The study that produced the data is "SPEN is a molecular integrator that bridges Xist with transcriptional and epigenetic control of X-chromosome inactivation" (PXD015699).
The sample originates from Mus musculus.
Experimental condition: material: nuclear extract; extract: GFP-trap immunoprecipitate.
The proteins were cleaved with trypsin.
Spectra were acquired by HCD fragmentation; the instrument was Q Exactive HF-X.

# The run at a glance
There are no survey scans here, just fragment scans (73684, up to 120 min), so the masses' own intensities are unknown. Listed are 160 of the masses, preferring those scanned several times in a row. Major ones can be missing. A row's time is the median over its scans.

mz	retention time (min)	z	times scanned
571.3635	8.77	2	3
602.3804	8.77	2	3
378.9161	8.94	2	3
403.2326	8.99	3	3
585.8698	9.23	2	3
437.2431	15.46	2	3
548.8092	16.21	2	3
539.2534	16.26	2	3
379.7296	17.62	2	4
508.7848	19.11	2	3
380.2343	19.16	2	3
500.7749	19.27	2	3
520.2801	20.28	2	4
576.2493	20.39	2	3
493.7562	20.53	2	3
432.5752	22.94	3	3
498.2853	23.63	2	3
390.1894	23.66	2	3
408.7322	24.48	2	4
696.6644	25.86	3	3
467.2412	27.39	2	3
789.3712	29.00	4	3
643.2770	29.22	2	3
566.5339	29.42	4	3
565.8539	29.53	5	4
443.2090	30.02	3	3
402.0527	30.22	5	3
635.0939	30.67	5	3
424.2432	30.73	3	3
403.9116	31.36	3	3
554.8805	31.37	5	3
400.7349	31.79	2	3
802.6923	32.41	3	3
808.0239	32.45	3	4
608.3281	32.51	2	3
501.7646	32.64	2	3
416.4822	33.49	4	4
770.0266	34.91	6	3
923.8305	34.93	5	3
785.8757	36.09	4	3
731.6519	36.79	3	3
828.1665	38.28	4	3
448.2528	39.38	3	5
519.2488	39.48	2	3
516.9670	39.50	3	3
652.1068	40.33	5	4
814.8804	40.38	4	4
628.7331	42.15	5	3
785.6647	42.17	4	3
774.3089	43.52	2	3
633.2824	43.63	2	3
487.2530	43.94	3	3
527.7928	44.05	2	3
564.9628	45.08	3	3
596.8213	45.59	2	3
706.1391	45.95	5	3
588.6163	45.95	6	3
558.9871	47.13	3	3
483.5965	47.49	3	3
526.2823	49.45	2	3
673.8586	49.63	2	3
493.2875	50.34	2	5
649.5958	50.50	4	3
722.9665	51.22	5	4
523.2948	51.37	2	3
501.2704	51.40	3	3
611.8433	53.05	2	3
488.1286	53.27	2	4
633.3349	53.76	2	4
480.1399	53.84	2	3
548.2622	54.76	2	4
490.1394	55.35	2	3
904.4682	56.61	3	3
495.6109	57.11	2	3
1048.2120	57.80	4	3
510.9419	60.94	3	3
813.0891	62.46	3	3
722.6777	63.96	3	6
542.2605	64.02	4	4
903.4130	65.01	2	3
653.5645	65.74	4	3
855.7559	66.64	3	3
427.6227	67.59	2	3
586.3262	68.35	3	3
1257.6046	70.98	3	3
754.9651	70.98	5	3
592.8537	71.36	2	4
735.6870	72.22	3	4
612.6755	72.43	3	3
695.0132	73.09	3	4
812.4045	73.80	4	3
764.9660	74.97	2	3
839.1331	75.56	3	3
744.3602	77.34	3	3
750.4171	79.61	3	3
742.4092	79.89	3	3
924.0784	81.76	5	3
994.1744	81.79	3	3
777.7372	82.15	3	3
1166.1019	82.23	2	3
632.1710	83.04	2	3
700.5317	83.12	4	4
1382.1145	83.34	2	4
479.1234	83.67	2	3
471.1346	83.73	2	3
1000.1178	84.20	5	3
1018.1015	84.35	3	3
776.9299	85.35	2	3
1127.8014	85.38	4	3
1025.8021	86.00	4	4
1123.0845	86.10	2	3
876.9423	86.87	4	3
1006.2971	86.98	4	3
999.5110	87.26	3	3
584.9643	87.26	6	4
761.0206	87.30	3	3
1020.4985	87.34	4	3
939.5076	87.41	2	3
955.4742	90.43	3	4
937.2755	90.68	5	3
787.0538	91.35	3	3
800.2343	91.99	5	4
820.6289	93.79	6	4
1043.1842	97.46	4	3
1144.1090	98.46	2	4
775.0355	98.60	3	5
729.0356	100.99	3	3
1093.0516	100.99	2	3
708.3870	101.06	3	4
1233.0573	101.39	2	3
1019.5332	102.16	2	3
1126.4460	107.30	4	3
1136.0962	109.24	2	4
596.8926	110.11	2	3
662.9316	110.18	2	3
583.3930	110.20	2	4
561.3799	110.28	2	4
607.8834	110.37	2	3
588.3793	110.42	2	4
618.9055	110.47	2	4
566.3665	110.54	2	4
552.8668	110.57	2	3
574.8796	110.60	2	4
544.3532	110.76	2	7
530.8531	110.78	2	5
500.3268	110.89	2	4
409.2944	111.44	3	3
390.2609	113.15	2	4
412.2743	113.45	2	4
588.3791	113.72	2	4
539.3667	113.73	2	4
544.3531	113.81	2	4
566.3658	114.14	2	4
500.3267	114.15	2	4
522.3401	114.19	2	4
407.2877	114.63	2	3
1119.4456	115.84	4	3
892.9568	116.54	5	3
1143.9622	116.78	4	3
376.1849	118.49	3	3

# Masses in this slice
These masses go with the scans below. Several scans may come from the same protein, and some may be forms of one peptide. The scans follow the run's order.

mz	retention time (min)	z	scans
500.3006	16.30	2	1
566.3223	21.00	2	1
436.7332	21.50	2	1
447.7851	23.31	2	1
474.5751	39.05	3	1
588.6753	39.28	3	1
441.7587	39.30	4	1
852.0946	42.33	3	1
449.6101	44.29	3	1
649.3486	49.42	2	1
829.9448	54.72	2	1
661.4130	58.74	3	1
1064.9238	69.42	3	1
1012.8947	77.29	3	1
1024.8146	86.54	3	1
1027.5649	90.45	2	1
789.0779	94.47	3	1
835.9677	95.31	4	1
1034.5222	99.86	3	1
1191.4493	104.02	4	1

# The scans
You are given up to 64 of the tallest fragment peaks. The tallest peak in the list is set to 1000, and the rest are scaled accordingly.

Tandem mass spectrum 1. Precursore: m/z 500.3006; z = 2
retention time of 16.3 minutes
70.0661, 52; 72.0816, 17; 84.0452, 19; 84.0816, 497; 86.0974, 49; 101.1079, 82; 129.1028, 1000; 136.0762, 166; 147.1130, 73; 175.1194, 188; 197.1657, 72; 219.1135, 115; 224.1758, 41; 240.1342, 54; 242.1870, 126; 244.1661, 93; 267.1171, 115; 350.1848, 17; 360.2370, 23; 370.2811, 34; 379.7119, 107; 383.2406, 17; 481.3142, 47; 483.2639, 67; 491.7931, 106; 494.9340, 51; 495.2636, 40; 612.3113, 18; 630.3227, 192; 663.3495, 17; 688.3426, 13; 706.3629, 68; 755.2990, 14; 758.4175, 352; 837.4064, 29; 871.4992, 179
Peak labels:
  175.1194 y1
  630.3227 y5
  758.4175 y6
  379.7119 y6^2+
  871.4992 y7
  242.1870 b2
  370.2811 b3
  483.2639 y4-H2O
  612.3113 y5-H2O
  224.1758 b2-H2O
  481.3142 b4-H2O
  101.1079 a1
  491.7931 precursor-NH3^2+
  70.0661 Imm-P
  84.0452 Imm-E-H2O
  84.0816 Imm-K-NH3
  86.0974 Imm-L/I
Rank 1: KLKEPTQR
Match confidence: 95%
From: Nuclear RNA export factor 1 (Nxf1, Q99JX7)

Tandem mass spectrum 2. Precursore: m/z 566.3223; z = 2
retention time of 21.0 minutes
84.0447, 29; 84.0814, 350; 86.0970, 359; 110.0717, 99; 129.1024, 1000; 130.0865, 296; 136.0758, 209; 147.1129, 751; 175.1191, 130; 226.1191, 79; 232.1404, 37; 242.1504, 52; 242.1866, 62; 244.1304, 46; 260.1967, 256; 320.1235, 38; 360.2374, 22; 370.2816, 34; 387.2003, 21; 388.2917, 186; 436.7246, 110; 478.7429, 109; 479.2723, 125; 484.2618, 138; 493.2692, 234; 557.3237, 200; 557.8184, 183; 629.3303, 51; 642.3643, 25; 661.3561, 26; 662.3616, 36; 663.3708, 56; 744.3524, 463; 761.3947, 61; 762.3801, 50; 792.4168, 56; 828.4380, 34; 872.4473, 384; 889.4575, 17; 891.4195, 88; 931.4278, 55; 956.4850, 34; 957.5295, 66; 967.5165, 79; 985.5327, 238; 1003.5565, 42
Peak labels:
  147.1129 y1
  260.1967 y2
  388.2917 y3
  387.2003 b3
  629.3303 b5
  744.3524 b6
  872.4473 b7
  436.7246 b7^2+
  985.5327 b8
  493.2692 b8^2+
  129.1024 y1-H2O
  130.0865 y1-NH3
  242.1866 y2-H2O
  370.2816 y3-H2O
  967.5165 b8-H2O
  484.2618 b8-H2O^2+
  244.1304 int(DK)
  84.0447 Imm-E-H2O
  84.0814 Imm-K-NH3
  86.0970 Imm-L/I
Rank 1: TERELDKIK
Match confidence: 98%
From: Nuclear RNA export factor 1 (Nxf1, Q99JX7)

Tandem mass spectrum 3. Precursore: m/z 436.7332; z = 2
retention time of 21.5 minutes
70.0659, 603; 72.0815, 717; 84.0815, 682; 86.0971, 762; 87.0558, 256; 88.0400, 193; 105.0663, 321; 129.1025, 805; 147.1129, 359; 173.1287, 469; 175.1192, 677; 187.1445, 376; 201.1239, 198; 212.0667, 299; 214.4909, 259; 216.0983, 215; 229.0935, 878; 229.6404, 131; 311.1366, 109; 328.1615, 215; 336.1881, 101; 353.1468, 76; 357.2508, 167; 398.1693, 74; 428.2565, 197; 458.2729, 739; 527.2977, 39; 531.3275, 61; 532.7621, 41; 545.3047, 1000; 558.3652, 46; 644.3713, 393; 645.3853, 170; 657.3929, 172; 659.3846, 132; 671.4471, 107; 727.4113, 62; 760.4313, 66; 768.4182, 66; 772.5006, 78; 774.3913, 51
Peak labels:
  175.1192 y1
  458.2729 y4
  229.6404 y4^2+
  545.3047 y5
  644.3713 y6
  229.0935 b2
  328.1615 b3
  527.2977 y5-H2O
  212.0667 b2-NH3
  311.1366 b3-NH3
  398.1693 b4-NH3
  87.0558 a1
  70.0659 Imm-P
  72.0815 Imm-V
Rank 1: NNVSPVSR
Match confidence: 95%
From: Mitogen-activated protein kinase kinase kinase kinase 4 (Map4k4, P97820)

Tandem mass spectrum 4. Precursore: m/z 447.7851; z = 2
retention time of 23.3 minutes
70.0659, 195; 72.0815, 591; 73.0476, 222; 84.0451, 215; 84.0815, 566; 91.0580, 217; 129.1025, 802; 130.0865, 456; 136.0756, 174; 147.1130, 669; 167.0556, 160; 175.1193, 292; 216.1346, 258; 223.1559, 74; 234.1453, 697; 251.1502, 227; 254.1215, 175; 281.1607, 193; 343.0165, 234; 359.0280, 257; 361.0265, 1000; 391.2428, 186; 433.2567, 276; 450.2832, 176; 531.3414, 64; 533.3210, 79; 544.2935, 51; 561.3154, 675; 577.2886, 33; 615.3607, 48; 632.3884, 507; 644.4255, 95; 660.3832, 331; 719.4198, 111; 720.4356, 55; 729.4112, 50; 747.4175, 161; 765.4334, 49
Peak labels:
  175.1193 y1
  531.3414 y4
  644.4255 y5
  391.2428 y6^2+
  251.1502 b2
  223.1559 a2
  72.0815 Imm-V
Rank 1: IHITVRR
Match confidence: 90%
From: Nuclear RNA export factor 1 (Nxf1, Q99JX7)

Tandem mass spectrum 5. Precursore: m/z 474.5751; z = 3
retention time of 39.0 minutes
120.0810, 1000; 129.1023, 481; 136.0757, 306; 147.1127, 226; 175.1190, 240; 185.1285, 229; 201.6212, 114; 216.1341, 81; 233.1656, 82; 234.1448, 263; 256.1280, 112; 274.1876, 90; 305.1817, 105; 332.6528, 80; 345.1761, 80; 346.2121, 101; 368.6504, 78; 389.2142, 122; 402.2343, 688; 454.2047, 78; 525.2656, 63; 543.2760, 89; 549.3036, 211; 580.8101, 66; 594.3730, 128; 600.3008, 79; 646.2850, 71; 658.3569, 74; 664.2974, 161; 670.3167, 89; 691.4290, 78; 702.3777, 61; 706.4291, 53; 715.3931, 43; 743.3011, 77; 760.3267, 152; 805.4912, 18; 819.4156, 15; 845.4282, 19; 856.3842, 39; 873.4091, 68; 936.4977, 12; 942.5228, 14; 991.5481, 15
Peak labels:
  147.1127 y1
  234.1448 y2
  305.1817 y3
  402.2343 y4
  201.6212 y4^2+
  549.3036 y5
  345.1761 b3
  543.2760 b5
  646.2850 b6
  760.3267 b7
  873.4091 b8
  129.1023 y1-H2O
  216.1341 y2-H2O
  525.2656 b5-H2O
  743.3011 b7-NH3
  856.3842 b8-NH3
  256.1280 int(PAS)
  120.0810 Imm-F
Rank 1: KESPTCNLFPASK
Match confidence: 99%
From: Proline/serine-rich coiled-coil protein 1 (Psrc1, Q9D0P7)

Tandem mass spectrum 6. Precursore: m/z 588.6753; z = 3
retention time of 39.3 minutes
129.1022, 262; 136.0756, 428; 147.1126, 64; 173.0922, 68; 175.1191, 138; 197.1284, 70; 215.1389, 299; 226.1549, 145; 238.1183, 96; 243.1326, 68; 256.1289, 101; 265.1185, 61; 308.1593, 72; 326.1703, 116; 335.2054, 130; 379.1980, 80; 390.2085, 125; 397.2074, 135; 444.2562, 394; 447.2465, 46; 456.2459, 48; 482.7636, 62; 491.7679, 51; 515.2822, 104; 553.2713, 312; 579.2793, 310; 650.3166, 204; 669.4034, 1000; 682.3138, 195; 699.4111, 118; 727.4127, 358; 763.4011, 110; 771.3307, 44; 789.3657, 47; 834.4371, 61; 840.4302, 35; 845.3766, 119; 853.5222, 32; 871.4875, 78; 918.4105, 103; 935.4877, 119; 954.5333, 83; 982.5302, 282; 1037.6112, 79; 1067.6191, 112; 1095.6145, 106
Peak labels:
  175.1191 y1
  444.2562 y4
  669.4034 y6
  335.2054 y6^2+
  853.5222 y8
  1037.6112 y10
  727.4127 b7
  456.2459 b9^2+
  982.5302 b10
  491.7679 b10^2+
  1095.6145 b11
  447.2465 b9-H2O^2+
  482.7636 b10-H2O^2+
  699.4111 a7
  954.5333 a10
  1067.6191 a11
  238.1183 int(PSA-H2O)
  256.1289 int(PSA)
Rank 1: SSSRLPVPSAIPKPATR
Match confidence: 90%
From: Proline/serine-rich coiled-coil protein 1 (Psrc1, Q9D0P7)
Probable second peptide in the scan: EITALAPSTM(+15.99)K, 2+, precursor 589.31. Ions: y1 147.1126, b2 243.1326, y5 579.2793, y6 650.3166, y7 763.4011, y8 834.4371, y9 935.4877

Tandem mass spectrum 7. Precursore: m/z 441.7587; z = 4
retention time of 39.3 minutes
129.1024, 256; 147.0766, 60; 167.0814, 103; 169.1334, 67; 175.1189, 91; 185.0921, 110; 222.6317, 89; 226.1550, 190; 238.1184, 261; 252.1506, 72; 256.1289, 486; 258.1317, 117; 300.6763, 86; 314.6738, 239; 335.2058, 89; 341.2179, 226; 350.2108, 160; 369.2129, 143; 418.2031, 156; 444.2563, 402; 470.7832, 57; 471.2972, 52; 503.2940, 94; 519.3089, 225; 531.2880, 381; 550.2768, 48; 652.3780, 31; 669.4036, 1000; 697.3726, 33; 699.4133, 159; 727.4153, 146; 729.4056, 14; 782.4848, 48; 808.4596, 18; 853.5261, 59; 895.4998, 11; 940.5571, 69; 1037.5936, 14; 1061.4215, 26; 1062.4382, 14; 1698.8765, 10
Same neutral mass as scan 6, at another charge and at about the same time. The peaks in common include scan 6's b7, y1, y4, y6, y6^2+ and y8.
Peak labels:
  175.1189 y1
  444.2563 y4
  222.6317 y4^2+
  669.4036 y6
  335.2058 y6^2+
  782.4848 y7
  853.5261 y8
  940.5571 y9
  470.7832 y9^2+
  519.3089 y10^2+
  418.2031 b4
  531.2880 b5
  314.6738 b6^2+
  727.4153 b7
  652.3780 y6-NH3
  147.0766 a2
  503.2940 a5
  699.4133 a7
  167.0814 int(PS-H2O)
  185.0921 int(PS)
  226.1550 int(PK)
  238.1184 int(PSA-H2O)
  256.1289 int(PSA)
  369.2129 int(PSAI)
Rank 1: SSSRLPVPSAIPKPATR
Match confidence: 99%
From: Proline/serine-rich coiled-coil protein 1 (Psrc1, Q9D0P7)

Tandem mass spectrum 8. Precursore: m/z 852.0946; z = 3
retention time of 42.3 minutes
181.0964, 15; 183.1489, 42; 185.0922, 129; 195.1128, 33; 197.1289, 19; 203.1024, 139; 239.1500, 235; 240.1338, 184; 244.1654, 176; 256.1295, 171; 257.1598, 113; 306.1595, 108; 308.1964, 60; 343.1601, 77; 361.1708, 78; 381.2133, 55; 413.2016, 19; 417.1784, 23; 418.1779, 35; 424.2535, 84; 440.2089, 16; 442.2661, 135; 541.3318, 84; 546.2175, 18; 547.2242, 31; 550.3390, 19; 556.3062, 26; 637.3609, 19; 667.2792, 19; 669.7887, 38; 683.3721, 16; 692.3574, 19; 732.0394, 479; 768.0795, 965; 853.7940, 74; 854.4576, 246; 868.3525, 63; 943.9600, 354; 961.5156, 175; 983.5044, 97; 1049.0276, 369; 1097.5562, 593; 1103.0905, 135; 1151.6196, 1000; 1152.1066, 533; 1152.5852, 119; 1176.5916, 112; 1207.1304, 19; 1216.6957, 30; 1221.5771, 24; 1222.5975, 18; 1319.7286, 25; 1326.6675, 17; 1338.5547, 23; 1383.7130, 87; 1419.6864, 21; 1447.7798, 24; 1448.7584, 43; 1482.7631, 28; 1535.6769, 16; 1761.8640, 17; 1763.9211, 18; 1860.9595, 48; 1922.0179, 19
Peak labels:
  667.2792 y6
  868.3525 y8
  1338.5547 y13
  669.7887 y13^2+
  943.9600 y18^2+
  1049.0276 y20^2+
  1097.5562 y21^2+
  1176.5916 y23^2+
  203.1024 b2
  361.1708 b4
  1216.6957 b12
  185.0922 b2-H2O
  256.1295 b3-H2O
  343.1601 b4-H2O
  440.2089 b5-H2O
  308.1964 int(PPI)
Rank 1: TTASPPIPVRPVPQSSASNSQCSSR
Match confidence: 90%
From: Proline/serine-rich coiled-coil protein 1 (Psrc1, Q9D0P7)

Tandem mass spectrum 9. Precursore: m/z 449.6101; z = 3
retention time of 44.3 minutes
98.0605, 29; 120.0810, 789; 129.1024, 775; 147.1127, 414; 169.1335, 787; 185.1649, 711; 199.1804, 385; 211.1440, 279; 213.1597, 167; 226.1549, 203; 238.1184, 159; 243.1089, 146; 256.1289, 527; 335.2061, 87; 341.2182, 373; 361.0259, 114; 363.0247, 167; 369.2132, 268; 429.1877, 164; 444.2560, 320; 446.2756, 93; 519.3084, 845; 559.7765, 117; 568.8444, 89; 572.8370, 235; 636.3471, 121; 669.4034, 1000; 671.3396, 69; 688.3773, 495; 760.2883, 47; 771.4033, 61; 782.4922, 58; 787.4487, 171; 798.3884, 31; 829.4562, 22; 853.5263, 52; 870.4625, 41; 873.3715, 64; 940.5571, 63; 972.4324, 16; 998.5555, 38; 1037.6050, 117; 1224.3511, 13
Compared with scan 6, this peptide measures about 417.20 Da lighter. The peaks in common include that scan's y4, y6, y6^2+, y8 and y10.
Peak labels:
  444.2560 y4
  669.4034 y6
  335.2061 y6^2+
  782.4922 y7
  853.5263 y8
  940.5571 y9
  1037.6050 y10
  519.3084 y10^2+
  568.8444 y11^2+
  211.1440 b2
  238.1184 int(PSA-H2O)
  256.1289 int(PSA)
  369.2132 int(PSAI)
Rank 1: LPVPSAIPKPATR
Match confidence: 99%
From: Proline/serine-rich coiled-coil protein 1 (Psrc1, Q9D0P7)

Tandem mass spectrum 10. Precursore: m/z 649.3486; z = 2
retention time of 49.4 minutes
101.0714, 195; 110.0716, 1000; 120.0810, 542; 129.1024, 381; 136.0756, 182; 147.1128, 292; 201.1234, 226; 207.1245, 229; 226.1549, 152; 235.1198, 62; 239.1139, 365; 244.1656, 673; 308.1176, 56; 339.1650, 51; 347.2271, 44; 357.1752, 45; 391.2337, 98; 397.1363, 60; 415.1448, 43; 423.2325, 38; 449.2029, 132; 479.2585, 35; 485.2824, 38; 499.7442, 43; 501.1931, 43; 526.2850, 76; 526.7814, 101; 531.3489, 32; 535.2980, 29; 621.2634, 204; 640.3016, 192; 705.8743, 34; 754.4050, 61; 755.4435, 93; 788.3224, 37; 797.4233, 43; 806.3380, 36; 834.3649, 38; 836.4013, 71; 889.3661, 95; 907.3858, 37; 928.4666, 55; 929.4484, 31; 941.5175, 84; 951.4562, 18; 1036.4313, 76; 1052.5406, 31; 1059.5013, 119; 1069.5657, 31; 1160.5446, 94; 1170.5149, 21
Peak labels:
  147.1128 y1
  347.2271 y3
  531.3489 y5
  755.4435 y7
  941.5175 y8
  1069.5657 y9
  535.2980 y9^2+
  357.1752 b3
  951.4562 b8
  129.1024 y1-H2O
  1052.5406 y9-NH3
  526.2850 y9-H2O^2+
  526.7814 y9-NH3^2+
  339.1650 b3-H2O
  201.1234 a2
  101.0714 Imm-Q
  110.0716 Imm-H
Rank 1: EVQWSHLASLK
Match confidence: 99%
From: Mitogen-activated protein kinase kinase kinase kinase 4 (Map4k4, P97820)
Probable second peptide in the scan: HTMMFSATFPK, 2+, precursor 649.31. Ions: b2 239.1139, y2 244.1656, y3 391.2337, b4 501.1931, y9 1059.5013, y10 1160.5446

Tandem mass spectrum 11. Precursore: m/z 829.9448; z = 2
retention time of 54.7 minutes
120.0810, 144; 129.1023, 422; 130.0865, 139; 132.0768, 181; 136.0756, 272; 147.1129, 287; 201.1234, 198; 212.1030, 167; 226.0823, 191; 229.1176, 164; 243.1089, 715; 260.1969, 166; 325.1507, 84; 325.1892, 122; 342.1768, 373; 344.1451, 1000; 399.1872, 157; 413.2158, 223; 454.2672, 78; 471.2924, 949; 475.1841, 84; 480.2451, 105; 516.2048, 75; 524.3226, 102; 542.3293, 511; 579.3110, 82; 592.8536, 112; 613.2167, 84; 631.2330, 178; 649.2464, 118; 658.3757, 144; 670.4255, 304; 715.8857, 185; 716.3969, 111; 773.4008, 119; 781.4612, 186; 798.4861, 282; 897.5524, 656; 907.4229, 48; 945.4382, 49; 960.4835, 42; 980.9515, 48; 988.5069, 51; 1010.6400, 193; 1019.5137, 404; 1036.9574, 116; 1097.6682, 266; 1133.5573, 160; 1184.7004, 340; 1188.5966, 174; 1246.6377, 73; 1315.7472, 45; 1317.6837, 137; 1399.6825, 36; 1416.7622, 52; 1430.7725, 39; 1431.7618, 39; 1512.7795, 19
Peak labels:
  147.1129 y1
  260.1969 y2
  471.2924 y4
  542.3293 y5
  670.4255 y6
  798.4861 y7
  897.5524 y8
  1010.6400 y9
  1097.6682 y10
  1184.7004 y11
  592.8536 y11^2+
  1315.7472 y12
  658.3757 y12^2+
  1430.7725 y13
  715.8857 y13^2+
  773.4008 y14^2+
  229.1176 b2
  344.1451 b3
  475.1841 b4
  649.2464 b6
  1188.5966 b11
  1399.6825 b13
  1512.7795 b14
  129.1023 y1-H2O
  130.0865 y1-NH3
  454.2672 y4-NH3
  781.4612 y7-NH3
  631.2330 b6-H2O
  201.1234 a2
  212.1030 int(PN)
  325.1892 int(PNL)
Rank 1: LDDMSSIVQKAPNLK
Match confidence: 99%
From: Nuclear RNA export factor 1 (Nxf1, Q99JX7)

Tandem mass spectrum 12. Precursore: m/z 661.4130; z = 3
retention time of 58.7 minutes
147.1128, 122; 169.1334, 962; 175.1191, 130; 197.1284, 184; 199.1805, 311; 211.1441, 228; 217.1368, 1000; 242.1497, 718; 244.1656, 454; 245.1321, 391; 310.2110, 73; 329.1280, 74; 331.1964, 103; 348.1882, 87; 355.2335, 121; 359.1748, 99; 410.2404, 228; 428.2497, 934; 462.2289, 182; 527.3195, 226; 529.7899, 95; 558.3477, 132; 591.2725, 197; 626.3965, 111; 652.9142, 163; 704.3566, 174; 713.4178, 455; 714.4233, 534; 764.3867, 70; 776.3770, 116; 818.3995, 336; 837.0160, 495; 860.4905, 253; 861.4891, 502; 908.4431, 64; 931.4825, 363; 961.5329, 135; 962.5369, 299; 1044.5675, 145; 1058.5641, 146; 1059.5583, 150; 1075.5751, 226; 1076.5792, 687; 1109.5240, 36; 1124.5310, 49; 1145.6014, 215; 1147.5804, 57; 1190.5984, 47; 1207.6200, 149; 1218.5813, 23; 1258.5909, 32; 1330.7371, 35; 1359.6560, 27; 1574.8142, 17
Relative to scan 9, this peptide measures about 635.41 Da heavier. Shared peaks include that scan's b2. Shifted by that mass, divided by the ion's charge: scan 9's y6^2+ to 652.9142 (y12^2+ here), y10^2+ to 837.0160 (y16^2+ here).
Peak labels:
  175.1191 y1
  652.9142 y12^2+
  837.0160 y16^2+
  558.3477 y16^3+
  211.1441 b2
  310.2110 b3
Rank 1: LPVPSAIPKPATRVPLIGR
Match confidence: 60%
From: Proline/serine-rich coiled-coil protein 1 (Psrc1, Q9D0P7), if the peptide is right
Probable second peptide in the scan: IMNTFSVVPSPK, 2+, precursor 660.35. Ions: y1 147.1128, y2 244.1656, b2 245.1321, y3 331.1964, b3 359.1748, y4 428.2497, y5 527.3195, y7 713.4178, y8 860.4905, y9 961.5329, y10 1075.5751

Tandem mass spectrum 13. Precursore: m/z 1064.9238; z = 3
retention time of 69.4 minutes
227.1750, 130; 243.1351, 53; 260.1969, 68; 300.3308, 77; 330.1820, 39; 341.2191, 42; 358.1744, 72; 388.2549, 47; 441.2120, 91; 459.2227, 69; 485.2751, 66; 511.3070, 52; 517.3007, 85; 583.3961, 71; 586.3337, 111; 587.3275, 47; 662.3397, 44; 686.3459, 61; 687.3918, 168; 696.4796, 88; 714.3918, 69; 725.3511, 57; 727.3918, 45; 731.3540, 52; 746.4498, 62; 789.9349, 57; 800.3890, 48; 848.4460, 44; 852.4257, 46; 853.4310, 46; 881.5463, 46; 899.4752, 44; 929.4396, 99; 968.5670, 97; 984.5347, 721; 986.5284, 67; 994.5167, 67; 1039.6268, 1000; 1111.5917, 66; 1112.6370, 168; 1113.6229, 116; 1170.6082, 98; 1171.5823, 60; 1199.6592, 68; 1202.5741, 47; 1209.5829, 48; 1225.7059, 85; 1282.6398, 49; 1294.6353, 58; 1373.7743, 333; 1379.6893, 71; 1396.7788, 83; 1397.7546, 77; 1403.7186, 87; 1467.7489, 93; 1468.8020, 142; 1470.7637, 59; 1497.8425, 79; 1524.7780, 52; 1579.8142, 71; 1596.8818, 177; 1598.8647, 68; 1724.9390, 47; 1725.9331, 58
Peak labels:
  260.1969 y2
  388.2549 y3
  517.3007 y4
  984.5347 y8
  1112.6370 y9
  1225.7059 y10
  1468.8020 y12
  583.3961 b5
  696.4796 b6
  881.5463 b8
  1039.6268 b10
  1396.7788 b13
  1497.8425 b14
  1596.8818 b15
  1724.9390 b16
  1579.8142 y13-NH3
  789.9349 y13-H2O^2+
  511.3070 b10-H2O^2+
  227.1750 int(II)
  243.1351 int(EL)
  341.2191 int(IIN)
  358.1744 int(PPY)
  459.2227 int(PPYT)
  485.2751 int(NELK)
  686.3459 int(PPYTVQ)
  725.3511 int(PEQIEQ)
  1725.9331 b16 isotope
Rank 1: RISIIINASAPPYTVQNELKPEQIEQLK
Match confidence: 99%
From: Nuclear RNA export factor 1 (Nxf1, Q99JX7)

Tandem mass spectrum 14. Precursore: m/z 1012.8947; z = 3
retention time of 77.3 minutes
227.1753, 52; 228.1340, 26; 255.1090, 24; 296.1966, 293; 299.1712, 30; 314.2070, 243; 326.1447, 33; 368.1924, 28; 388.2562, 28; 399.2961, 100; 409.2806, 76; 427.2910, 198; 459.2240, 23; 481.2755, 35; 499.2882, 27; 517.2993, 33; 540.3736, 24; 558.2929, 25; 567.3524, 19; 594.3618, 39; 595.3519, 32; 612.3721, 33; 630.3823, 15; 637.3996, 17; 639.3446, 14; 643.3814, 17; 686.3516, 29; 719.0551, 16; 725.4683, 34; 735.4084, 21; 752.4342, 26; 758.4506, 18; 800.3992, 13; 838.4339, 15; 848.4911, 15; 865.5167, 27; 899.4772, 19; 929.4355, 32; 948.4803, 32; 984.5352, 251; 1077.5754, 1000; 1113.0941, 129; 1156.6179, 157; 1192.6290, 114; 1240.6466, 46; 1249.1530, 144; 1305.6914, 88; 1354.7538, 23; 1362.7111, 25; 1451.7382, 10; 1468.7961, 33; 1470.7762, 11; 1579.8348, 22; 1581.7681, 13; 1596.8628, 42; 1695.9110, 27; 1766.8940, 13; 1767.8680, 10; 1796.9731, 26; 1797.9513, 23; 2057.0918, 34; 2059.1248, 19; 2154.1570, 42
Compared with scan 13, this peptide measures about 156.09 Da lighter. Shared peaks include scan 13's y3, y4, y8 and y12.
Peak labels:
  388.2562 y3
  517.2993 y4
  630.3823 y5
  758.4506 y6
  984.5352 y8
  1354.7538 y11
  1468.7961 y12
  1596.8628 y13
  1695.9110 y14
  1796.9731 y15
  2057.0918 y17
  2154.1570 y18
  1077.5754 y18^2+
  1113.0941 y19^2+
  1156.6179 y20^2+
  1249.1530 y22^2+
  1305.6914 y23^2+
  314.2070 b3
  427.2910 b4
  540.3736 b5
  499.2882 y4-H2O
  612.3721 y5-H2O
  1579.8348 y13-NH3
  1240.6466 y22-NH3^2+
  296.1966 b3-H2O
  409.2806 b4-H2O
  637.3996 b6-NH3
  865.5167 b9-H2O
  399.2961 a4
  227.1753 int(II)
  228.1340 int(IN)
  299.1712 int(INA)
  459.2240 int(PPYT)
  558.2929 int(PPYTV)
  686.3516 int(PPYTVQ)
Rank 1: ISIIINASAPPYTVQNELKPEQIEQLK
Match confidence: 98%
From: Nuclear RNA export factor 1 (Nxf1, Q99JX7)

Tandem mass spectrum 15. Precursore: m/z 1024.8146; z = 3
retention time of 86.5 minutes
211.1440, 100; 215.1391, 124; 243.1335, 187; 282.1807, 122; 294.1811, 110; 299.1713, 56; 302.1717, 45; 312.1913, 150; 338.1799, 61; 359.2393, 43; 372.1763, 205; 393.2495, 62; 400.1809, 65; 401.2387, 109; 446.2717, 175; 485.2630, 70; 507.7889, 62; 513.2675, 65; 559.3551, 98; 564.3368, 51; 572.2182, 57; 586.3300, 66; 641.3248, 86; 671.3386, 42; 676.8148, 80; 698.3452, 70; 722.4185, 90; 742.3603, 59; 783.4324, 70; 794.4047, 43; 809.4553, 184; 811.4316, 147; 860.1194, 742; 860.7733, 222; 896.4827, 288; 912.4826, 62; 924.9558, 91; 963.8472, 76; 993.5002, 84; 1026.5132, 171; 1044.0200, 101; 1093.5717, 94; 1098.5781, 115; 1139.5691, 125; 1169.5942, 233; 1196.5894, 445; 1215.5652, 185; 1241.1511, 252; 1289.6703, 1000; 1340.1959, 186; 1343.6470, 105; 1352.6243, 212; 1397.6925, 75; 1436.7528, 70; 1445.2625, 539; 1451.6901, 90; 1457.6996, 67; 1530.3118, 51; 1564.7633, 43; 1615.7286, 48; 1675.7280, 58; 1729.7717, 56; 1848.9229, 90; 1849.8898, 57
Peak labels:
  359.2393 y3
  446.2717 y4
  559.3551 y5
  722.4185 y6
  809.4553 y7
  896.4827 y8
  1139.5691 y10
  1196.5894 y11
  1343.6470 y12
  1457.6996 y13
  1675.7280 y15
  243.1335 b2
  372.1763 b3
  485.2630 b4
  671.3386 b5
  1169.5942 b9
  1397.6925 b11
  1615.7286 b13
  1729.7717 b14
  215.1391 a2
Rank 1: LEELWLDRNPMCDNFGDQSSYISAIR
Match confidence: 99%
From: Nuclear RNA export factor 1 (Nxf1, Q99JX7)

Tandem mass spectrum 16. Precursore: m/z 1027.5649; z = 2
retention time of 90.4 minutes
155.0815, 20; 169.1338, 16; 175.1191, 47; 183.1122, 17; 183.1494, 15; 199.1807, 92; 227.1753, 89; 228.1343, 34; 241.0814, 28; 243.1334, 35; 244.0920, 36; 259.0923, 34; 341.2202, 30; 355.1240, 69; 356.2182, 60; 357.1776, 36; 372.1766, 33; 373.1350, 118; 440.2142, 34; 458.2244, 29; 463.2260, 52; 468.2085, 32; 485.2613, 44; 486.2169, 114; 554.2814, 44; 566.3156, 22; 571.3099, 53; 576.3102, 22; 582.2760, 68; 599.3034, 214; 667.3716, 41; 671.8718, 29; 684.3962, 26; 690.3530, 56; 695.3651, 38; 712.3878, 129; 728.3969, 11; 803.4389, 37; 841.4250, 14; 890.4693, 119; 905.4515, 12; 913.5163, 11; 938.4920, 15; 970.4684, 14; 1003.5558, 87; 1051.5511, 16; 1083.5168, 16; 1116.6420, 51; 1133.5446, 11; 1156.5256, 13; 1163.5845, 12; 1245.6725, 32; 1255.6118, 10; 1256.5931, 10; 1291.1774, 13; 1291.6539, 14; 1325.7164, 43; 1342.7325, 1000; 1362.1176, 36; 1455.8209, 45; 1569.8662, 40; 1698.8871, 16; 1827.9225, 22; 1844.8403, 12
Peak labels:
  175.1191 y1
  463.2260 y4
  576.3102 y5
  690.3530 y6
  803.4389 y7
  890.4693 y8
  1003.5558 y9
  1116.6420 y10
  1245.6725 y11
  1342.7325 y12
  671.8718 y12^2+
  1455.8209 y13
  1569.8662 y14
  1698.8871 y15
  227.1753 b2
  356.2182 b3
  485.2613 b4
  599.3034 b5
  712.3878 b6
  938.4920 b8
  1325.7164 y12-NH3
  582.2760 b5-NH3
  695.3651 b6-NH3
  199.1807 a2
  571.3099 a5
  684.3962 a6
  228.1343 int(NI)
  241.0814 int(EE-H2O)
  243.1334 int(IE)
  244.0920 int(EN)
  259.0923 int(EE)
  341.2202 int(LNL)
  355.1240 int(EEN-H2O)
  357.1776 int(ENI)
  372.1766 int(IEE)
  373.1350 int(EEN)
  486.2169 int(IEEN)
Rank 1: IIEENIPELLSLNLSSNR
Match confidence: 99%
From: Nuclear RNA export factor 1 (Nxf1, Q99JX7)

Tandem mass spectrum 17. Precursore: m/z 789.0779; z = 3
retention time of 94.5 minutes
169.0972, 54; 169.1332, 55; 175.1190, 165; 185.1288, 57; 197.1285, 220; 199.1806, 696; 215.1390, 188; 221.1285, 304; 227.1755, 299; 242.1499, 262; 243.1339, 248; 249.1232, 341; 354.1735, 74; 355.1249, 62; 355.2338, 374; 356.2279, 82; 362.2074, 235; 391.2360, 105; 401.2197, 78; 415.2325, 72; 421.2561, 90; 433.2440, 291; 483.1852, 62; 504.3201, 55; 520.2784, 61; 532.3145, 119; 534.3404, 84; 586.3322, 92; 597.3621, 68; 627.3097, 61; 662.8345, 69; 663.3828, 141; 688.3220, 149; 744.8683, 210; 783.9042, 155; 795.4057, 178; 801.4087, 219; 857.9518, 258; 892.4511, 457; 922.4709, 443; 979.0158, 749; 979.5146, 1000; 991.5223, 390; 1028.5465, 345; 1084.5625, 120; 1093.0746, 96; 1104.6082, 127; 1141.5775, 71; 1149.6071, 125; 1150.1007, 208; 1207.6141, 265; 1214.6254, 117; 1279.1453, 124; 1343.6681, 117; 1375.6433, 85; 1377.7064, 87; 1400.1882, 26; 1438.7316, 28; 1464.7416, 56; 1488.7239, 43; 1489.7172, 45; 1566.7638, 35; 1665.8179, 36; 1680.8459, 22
Peak labels:
  175.1190 y1
  421.2561 y3
  534.3404 y4
  663.3828 y5
  892.4511 y7
  991.5223 y8
  1104.6082 y9
  1207.6141 y10
  1464.7416 y13
  1665.8179 y15
  249.1232 b2
  362.2074 b3
  433.2440 b4
  532.3145 b5
  415.2325 b4-H2O
  221.1285 a2
  504.3201 a5
Rank 1: TFIAVPASNSGLCIVNDELFVR
Match confidence: 99%
From: Nuclear RNA export factor 1 (Nxf1, Q99JX7)
Probable second peptide in the scan: LLQLEEENQVLELLIHRDGDFQELMK, 4+, precursor 788.91. Ions: b2 227.1755, b3 355.2338, y3 391.2360, y4 520.2784, b5 597.3621, y6 795.4057, y11 1375.6433, y12 1488.7239

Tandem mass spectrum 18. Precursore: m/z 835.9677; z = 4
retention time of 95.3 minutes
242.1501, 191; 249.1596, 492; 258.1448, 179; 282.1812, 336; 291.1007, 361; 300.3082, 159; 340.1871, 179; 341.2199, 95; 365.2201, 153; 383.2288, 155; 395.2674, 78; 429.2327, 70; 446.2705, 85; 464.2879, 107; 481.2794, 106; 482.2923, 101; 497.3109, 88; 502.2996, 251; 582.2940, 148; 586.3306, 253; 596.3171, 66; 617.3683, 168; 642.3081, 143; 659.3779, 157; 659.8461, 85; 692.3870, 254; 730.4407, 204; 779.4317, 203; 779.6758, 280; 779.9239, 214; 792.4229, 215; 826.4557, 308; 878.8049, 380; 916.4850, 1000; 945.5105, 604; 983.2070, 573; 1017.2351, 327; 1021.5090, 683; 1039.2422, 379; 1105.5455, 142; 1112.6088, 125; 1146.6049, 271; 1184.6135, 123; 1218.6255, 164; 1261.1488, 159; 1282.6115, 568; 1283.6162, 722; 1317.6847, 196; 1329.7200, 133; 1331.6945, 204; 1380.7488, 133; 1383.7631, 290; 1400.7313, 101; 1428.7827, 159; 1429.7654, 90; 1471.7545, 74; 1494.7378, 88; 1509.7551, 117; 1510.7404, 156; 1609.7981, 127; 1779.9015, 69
Peak labels:
  502.2996 y4
  1383.7631 y12
  692.3870 y12^2+
  1146.6049 y20^2+
  779.4317 y28^4+
  395.2674 b4
  258.1448 y2-NH3
  779.6758 y28^4+ isotope
  779.9239 y28^4+ 2nd isotope
Rank 1: LLPALTVLDIHDNQLTSLPSAIRELDNLQK
Match confidence: 60%
From: Leucine-rich repeat-containing protein 40 (Lrrc40, Q9CRC8), if the peptide is right

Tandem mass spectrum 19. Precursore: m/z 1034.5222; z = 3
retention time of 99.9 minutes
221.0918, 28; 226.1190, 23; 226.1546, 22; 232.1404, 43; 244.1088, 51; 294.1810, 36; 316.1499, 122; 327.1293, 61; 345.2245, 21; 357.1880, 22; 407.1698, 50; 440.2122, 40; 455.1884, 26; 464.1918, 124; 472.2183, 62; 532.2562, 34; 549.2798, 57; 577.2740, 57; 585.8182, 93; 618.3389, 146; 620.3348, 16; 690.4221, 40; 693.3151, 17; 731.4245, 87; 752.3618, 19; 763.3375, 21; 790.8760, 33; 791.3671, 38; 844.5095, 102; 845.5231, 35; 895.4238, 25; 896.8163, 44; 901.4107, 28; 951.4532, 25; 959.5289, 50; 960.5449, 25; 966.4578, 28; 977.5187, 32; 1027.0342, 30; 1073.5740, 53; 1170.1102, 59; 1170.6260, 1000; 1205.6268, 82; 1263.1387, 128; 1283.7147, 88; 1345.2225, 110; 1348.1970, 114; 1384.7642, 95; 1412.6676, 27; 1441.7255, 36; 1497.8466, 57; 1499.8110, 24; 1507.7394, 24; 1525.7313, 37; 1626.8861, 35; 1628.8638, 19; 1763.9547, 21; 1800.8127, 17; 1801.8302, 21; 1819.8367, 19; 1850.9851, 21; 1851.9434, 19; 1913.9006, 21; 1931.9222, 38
Peak labels:
  232.1404 y2
  345.2245 y3
  618.3389 y6
  731.4245 y7
  844.5095 y8
  959.5289 y9
  1073.5740 y10
  1170.6260 y11
  585.8182 y11^2+
  1283.7147 y12
  1384.7642 y13
  1497.8466 y14
  1626.8861 y15
  1763.9547 y16
  1850.9851 y17
  1027.0342 y19^2+
  1170.1102 y22^2+
  1205.6268 y23^2+
  1263.1387 y24^2+
  1348.1970 y26^2+
  221.0918 b2
  407.1698 b3
  464.1918 b4
  577.2740 b5
  763.3375 b7
  1931.9222 b18
  966.4578 b18^2+
  1800.8127 b17-H2O
  1801.8302 b17-NH3
  901.4107 b17-NH3^2+
  1913.9006 b18-H2O
  549.2798 a5
  244.1088 int(WG)
  327.1293 int(PND)
  440.2122 int(IPND)
  455.1884 int(TSHE)
  472.2183 int(WGLD)
Rank 1: GYWGLDASAQTTSHELTIPNDLIGCIIGR
Match confidence: 90%
From: a variant or close relative of Poly(rC)-binding protein 2 (Pcbp2, Q61990)

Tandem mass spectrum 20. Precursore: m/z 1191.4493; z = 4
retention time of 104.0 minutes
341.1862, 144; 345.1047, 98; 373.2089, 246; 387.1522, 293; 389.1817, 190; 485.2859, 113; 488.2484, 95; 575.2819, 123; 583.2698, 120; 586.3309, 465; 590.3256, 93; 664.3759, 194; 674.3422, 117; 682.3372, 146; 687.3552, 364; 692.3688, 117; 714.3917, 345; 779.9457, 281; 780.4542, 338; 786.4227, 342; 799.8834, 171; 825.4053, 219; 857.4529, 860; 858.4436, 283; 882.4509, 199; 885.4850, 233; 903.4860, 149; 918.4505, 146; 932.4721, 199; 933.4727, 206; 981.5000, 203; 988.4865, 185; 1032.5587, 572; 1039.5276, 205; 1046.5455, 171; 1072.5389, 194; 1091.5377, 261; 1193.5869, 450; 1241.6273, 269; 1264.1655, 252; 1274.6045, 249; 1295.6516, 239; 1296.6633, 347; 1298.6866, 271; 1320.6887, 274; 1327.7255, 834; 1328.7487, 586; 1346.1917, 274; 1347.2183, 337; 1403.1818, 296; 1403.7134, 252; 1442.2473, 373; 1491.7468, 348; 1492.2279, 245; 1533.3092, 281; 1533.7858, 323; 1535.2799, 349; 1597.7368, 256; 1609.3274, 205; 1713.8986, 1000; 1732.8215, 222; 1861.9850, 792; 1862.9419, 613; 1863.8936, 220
Peak labels: none
Rank 1: unidentified

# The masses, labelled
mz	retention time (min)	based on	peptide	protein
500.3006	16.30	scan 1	KLKEPTQR	Nxf1
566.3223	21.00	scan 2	TERELDKIK	Nxf1
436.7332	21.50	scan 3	NNVSPVSR	Map4k4
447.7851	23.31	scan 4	IHITVRR	Nxf1
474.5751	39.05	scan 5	KESPTCNLFPASK	Psrc1
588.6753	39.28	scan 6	SSSRLPVPSAIPKPATR	Psrc1
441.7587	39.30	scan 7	SSSRLPVPSAIPKPATR	Psrc1
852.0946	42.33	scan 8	TTASPPIPVRPVPQSSASNSQCSSR	Psrc1
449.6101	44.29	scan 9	LPVPSAIPKPATR	Psrc1
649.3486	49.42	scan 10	EVQWSHLASLK	Map4k4
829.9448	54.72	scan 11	LDDMSSIVQKAPNLK	Nxf1
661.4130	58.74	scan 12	LPVPSAIPKPATRVPLIGR (uncertain)	Psrc1, if the peptide is right
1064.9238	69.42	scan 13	RISIIINASAPPYTVQNELKPEQIEQLK	Nxf1
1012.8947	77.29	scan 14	ISIIINASAPPYTVQNELKPEQIEQLK	Nxf1
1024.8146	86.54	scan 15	LEELWLDRNPMCDNFGDQSSYISAIR	Nxf1
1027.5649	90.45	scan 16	IIEENIPELLSLNLSSNR	Nxf1
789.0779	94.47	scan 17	TFIAVPASNSGLCIVNDELFVR	Nxf1
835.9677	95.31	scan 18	LLPALTVLDIHDNQLTSLPSAIRELDNLQK (uncertain)	Lrrc40, if the peptide is right
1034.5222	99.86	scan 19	GYWGLDASAQTTSHELTIPNDLIGCIIGR	a variant or close relative of Pcbp2
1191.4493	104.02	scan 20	unknown	-

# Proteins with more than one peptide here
- Scans 1, 2, 4, 11, 13, 14, 15, 16 and 17: 9 peptides of Nuclear RNA export factor 1 (Nxf1, Q99JX7). These scans cover residues 91-97, 185-212, 258-275, 279-293, 304-312, 316-341, 443-450 and 515-536 of its 618 residues.
- Scans 3 and 10: 2 peptides of Mitogen-activated protein kinase kinase kinase kinase 4 (Map4k4, P97820). These scans cover residues 535-553 of its 1233 residues.
- Scans 5, 6, 7, 8 and 9: 4 peptides of Proline/serine-rich coiled-coil protein 1 (Psrc1, Q9D0P7). These scans cover residues 172-184, 208-232 and 240-256 of its 329 residues. Scan 12 may belong here too.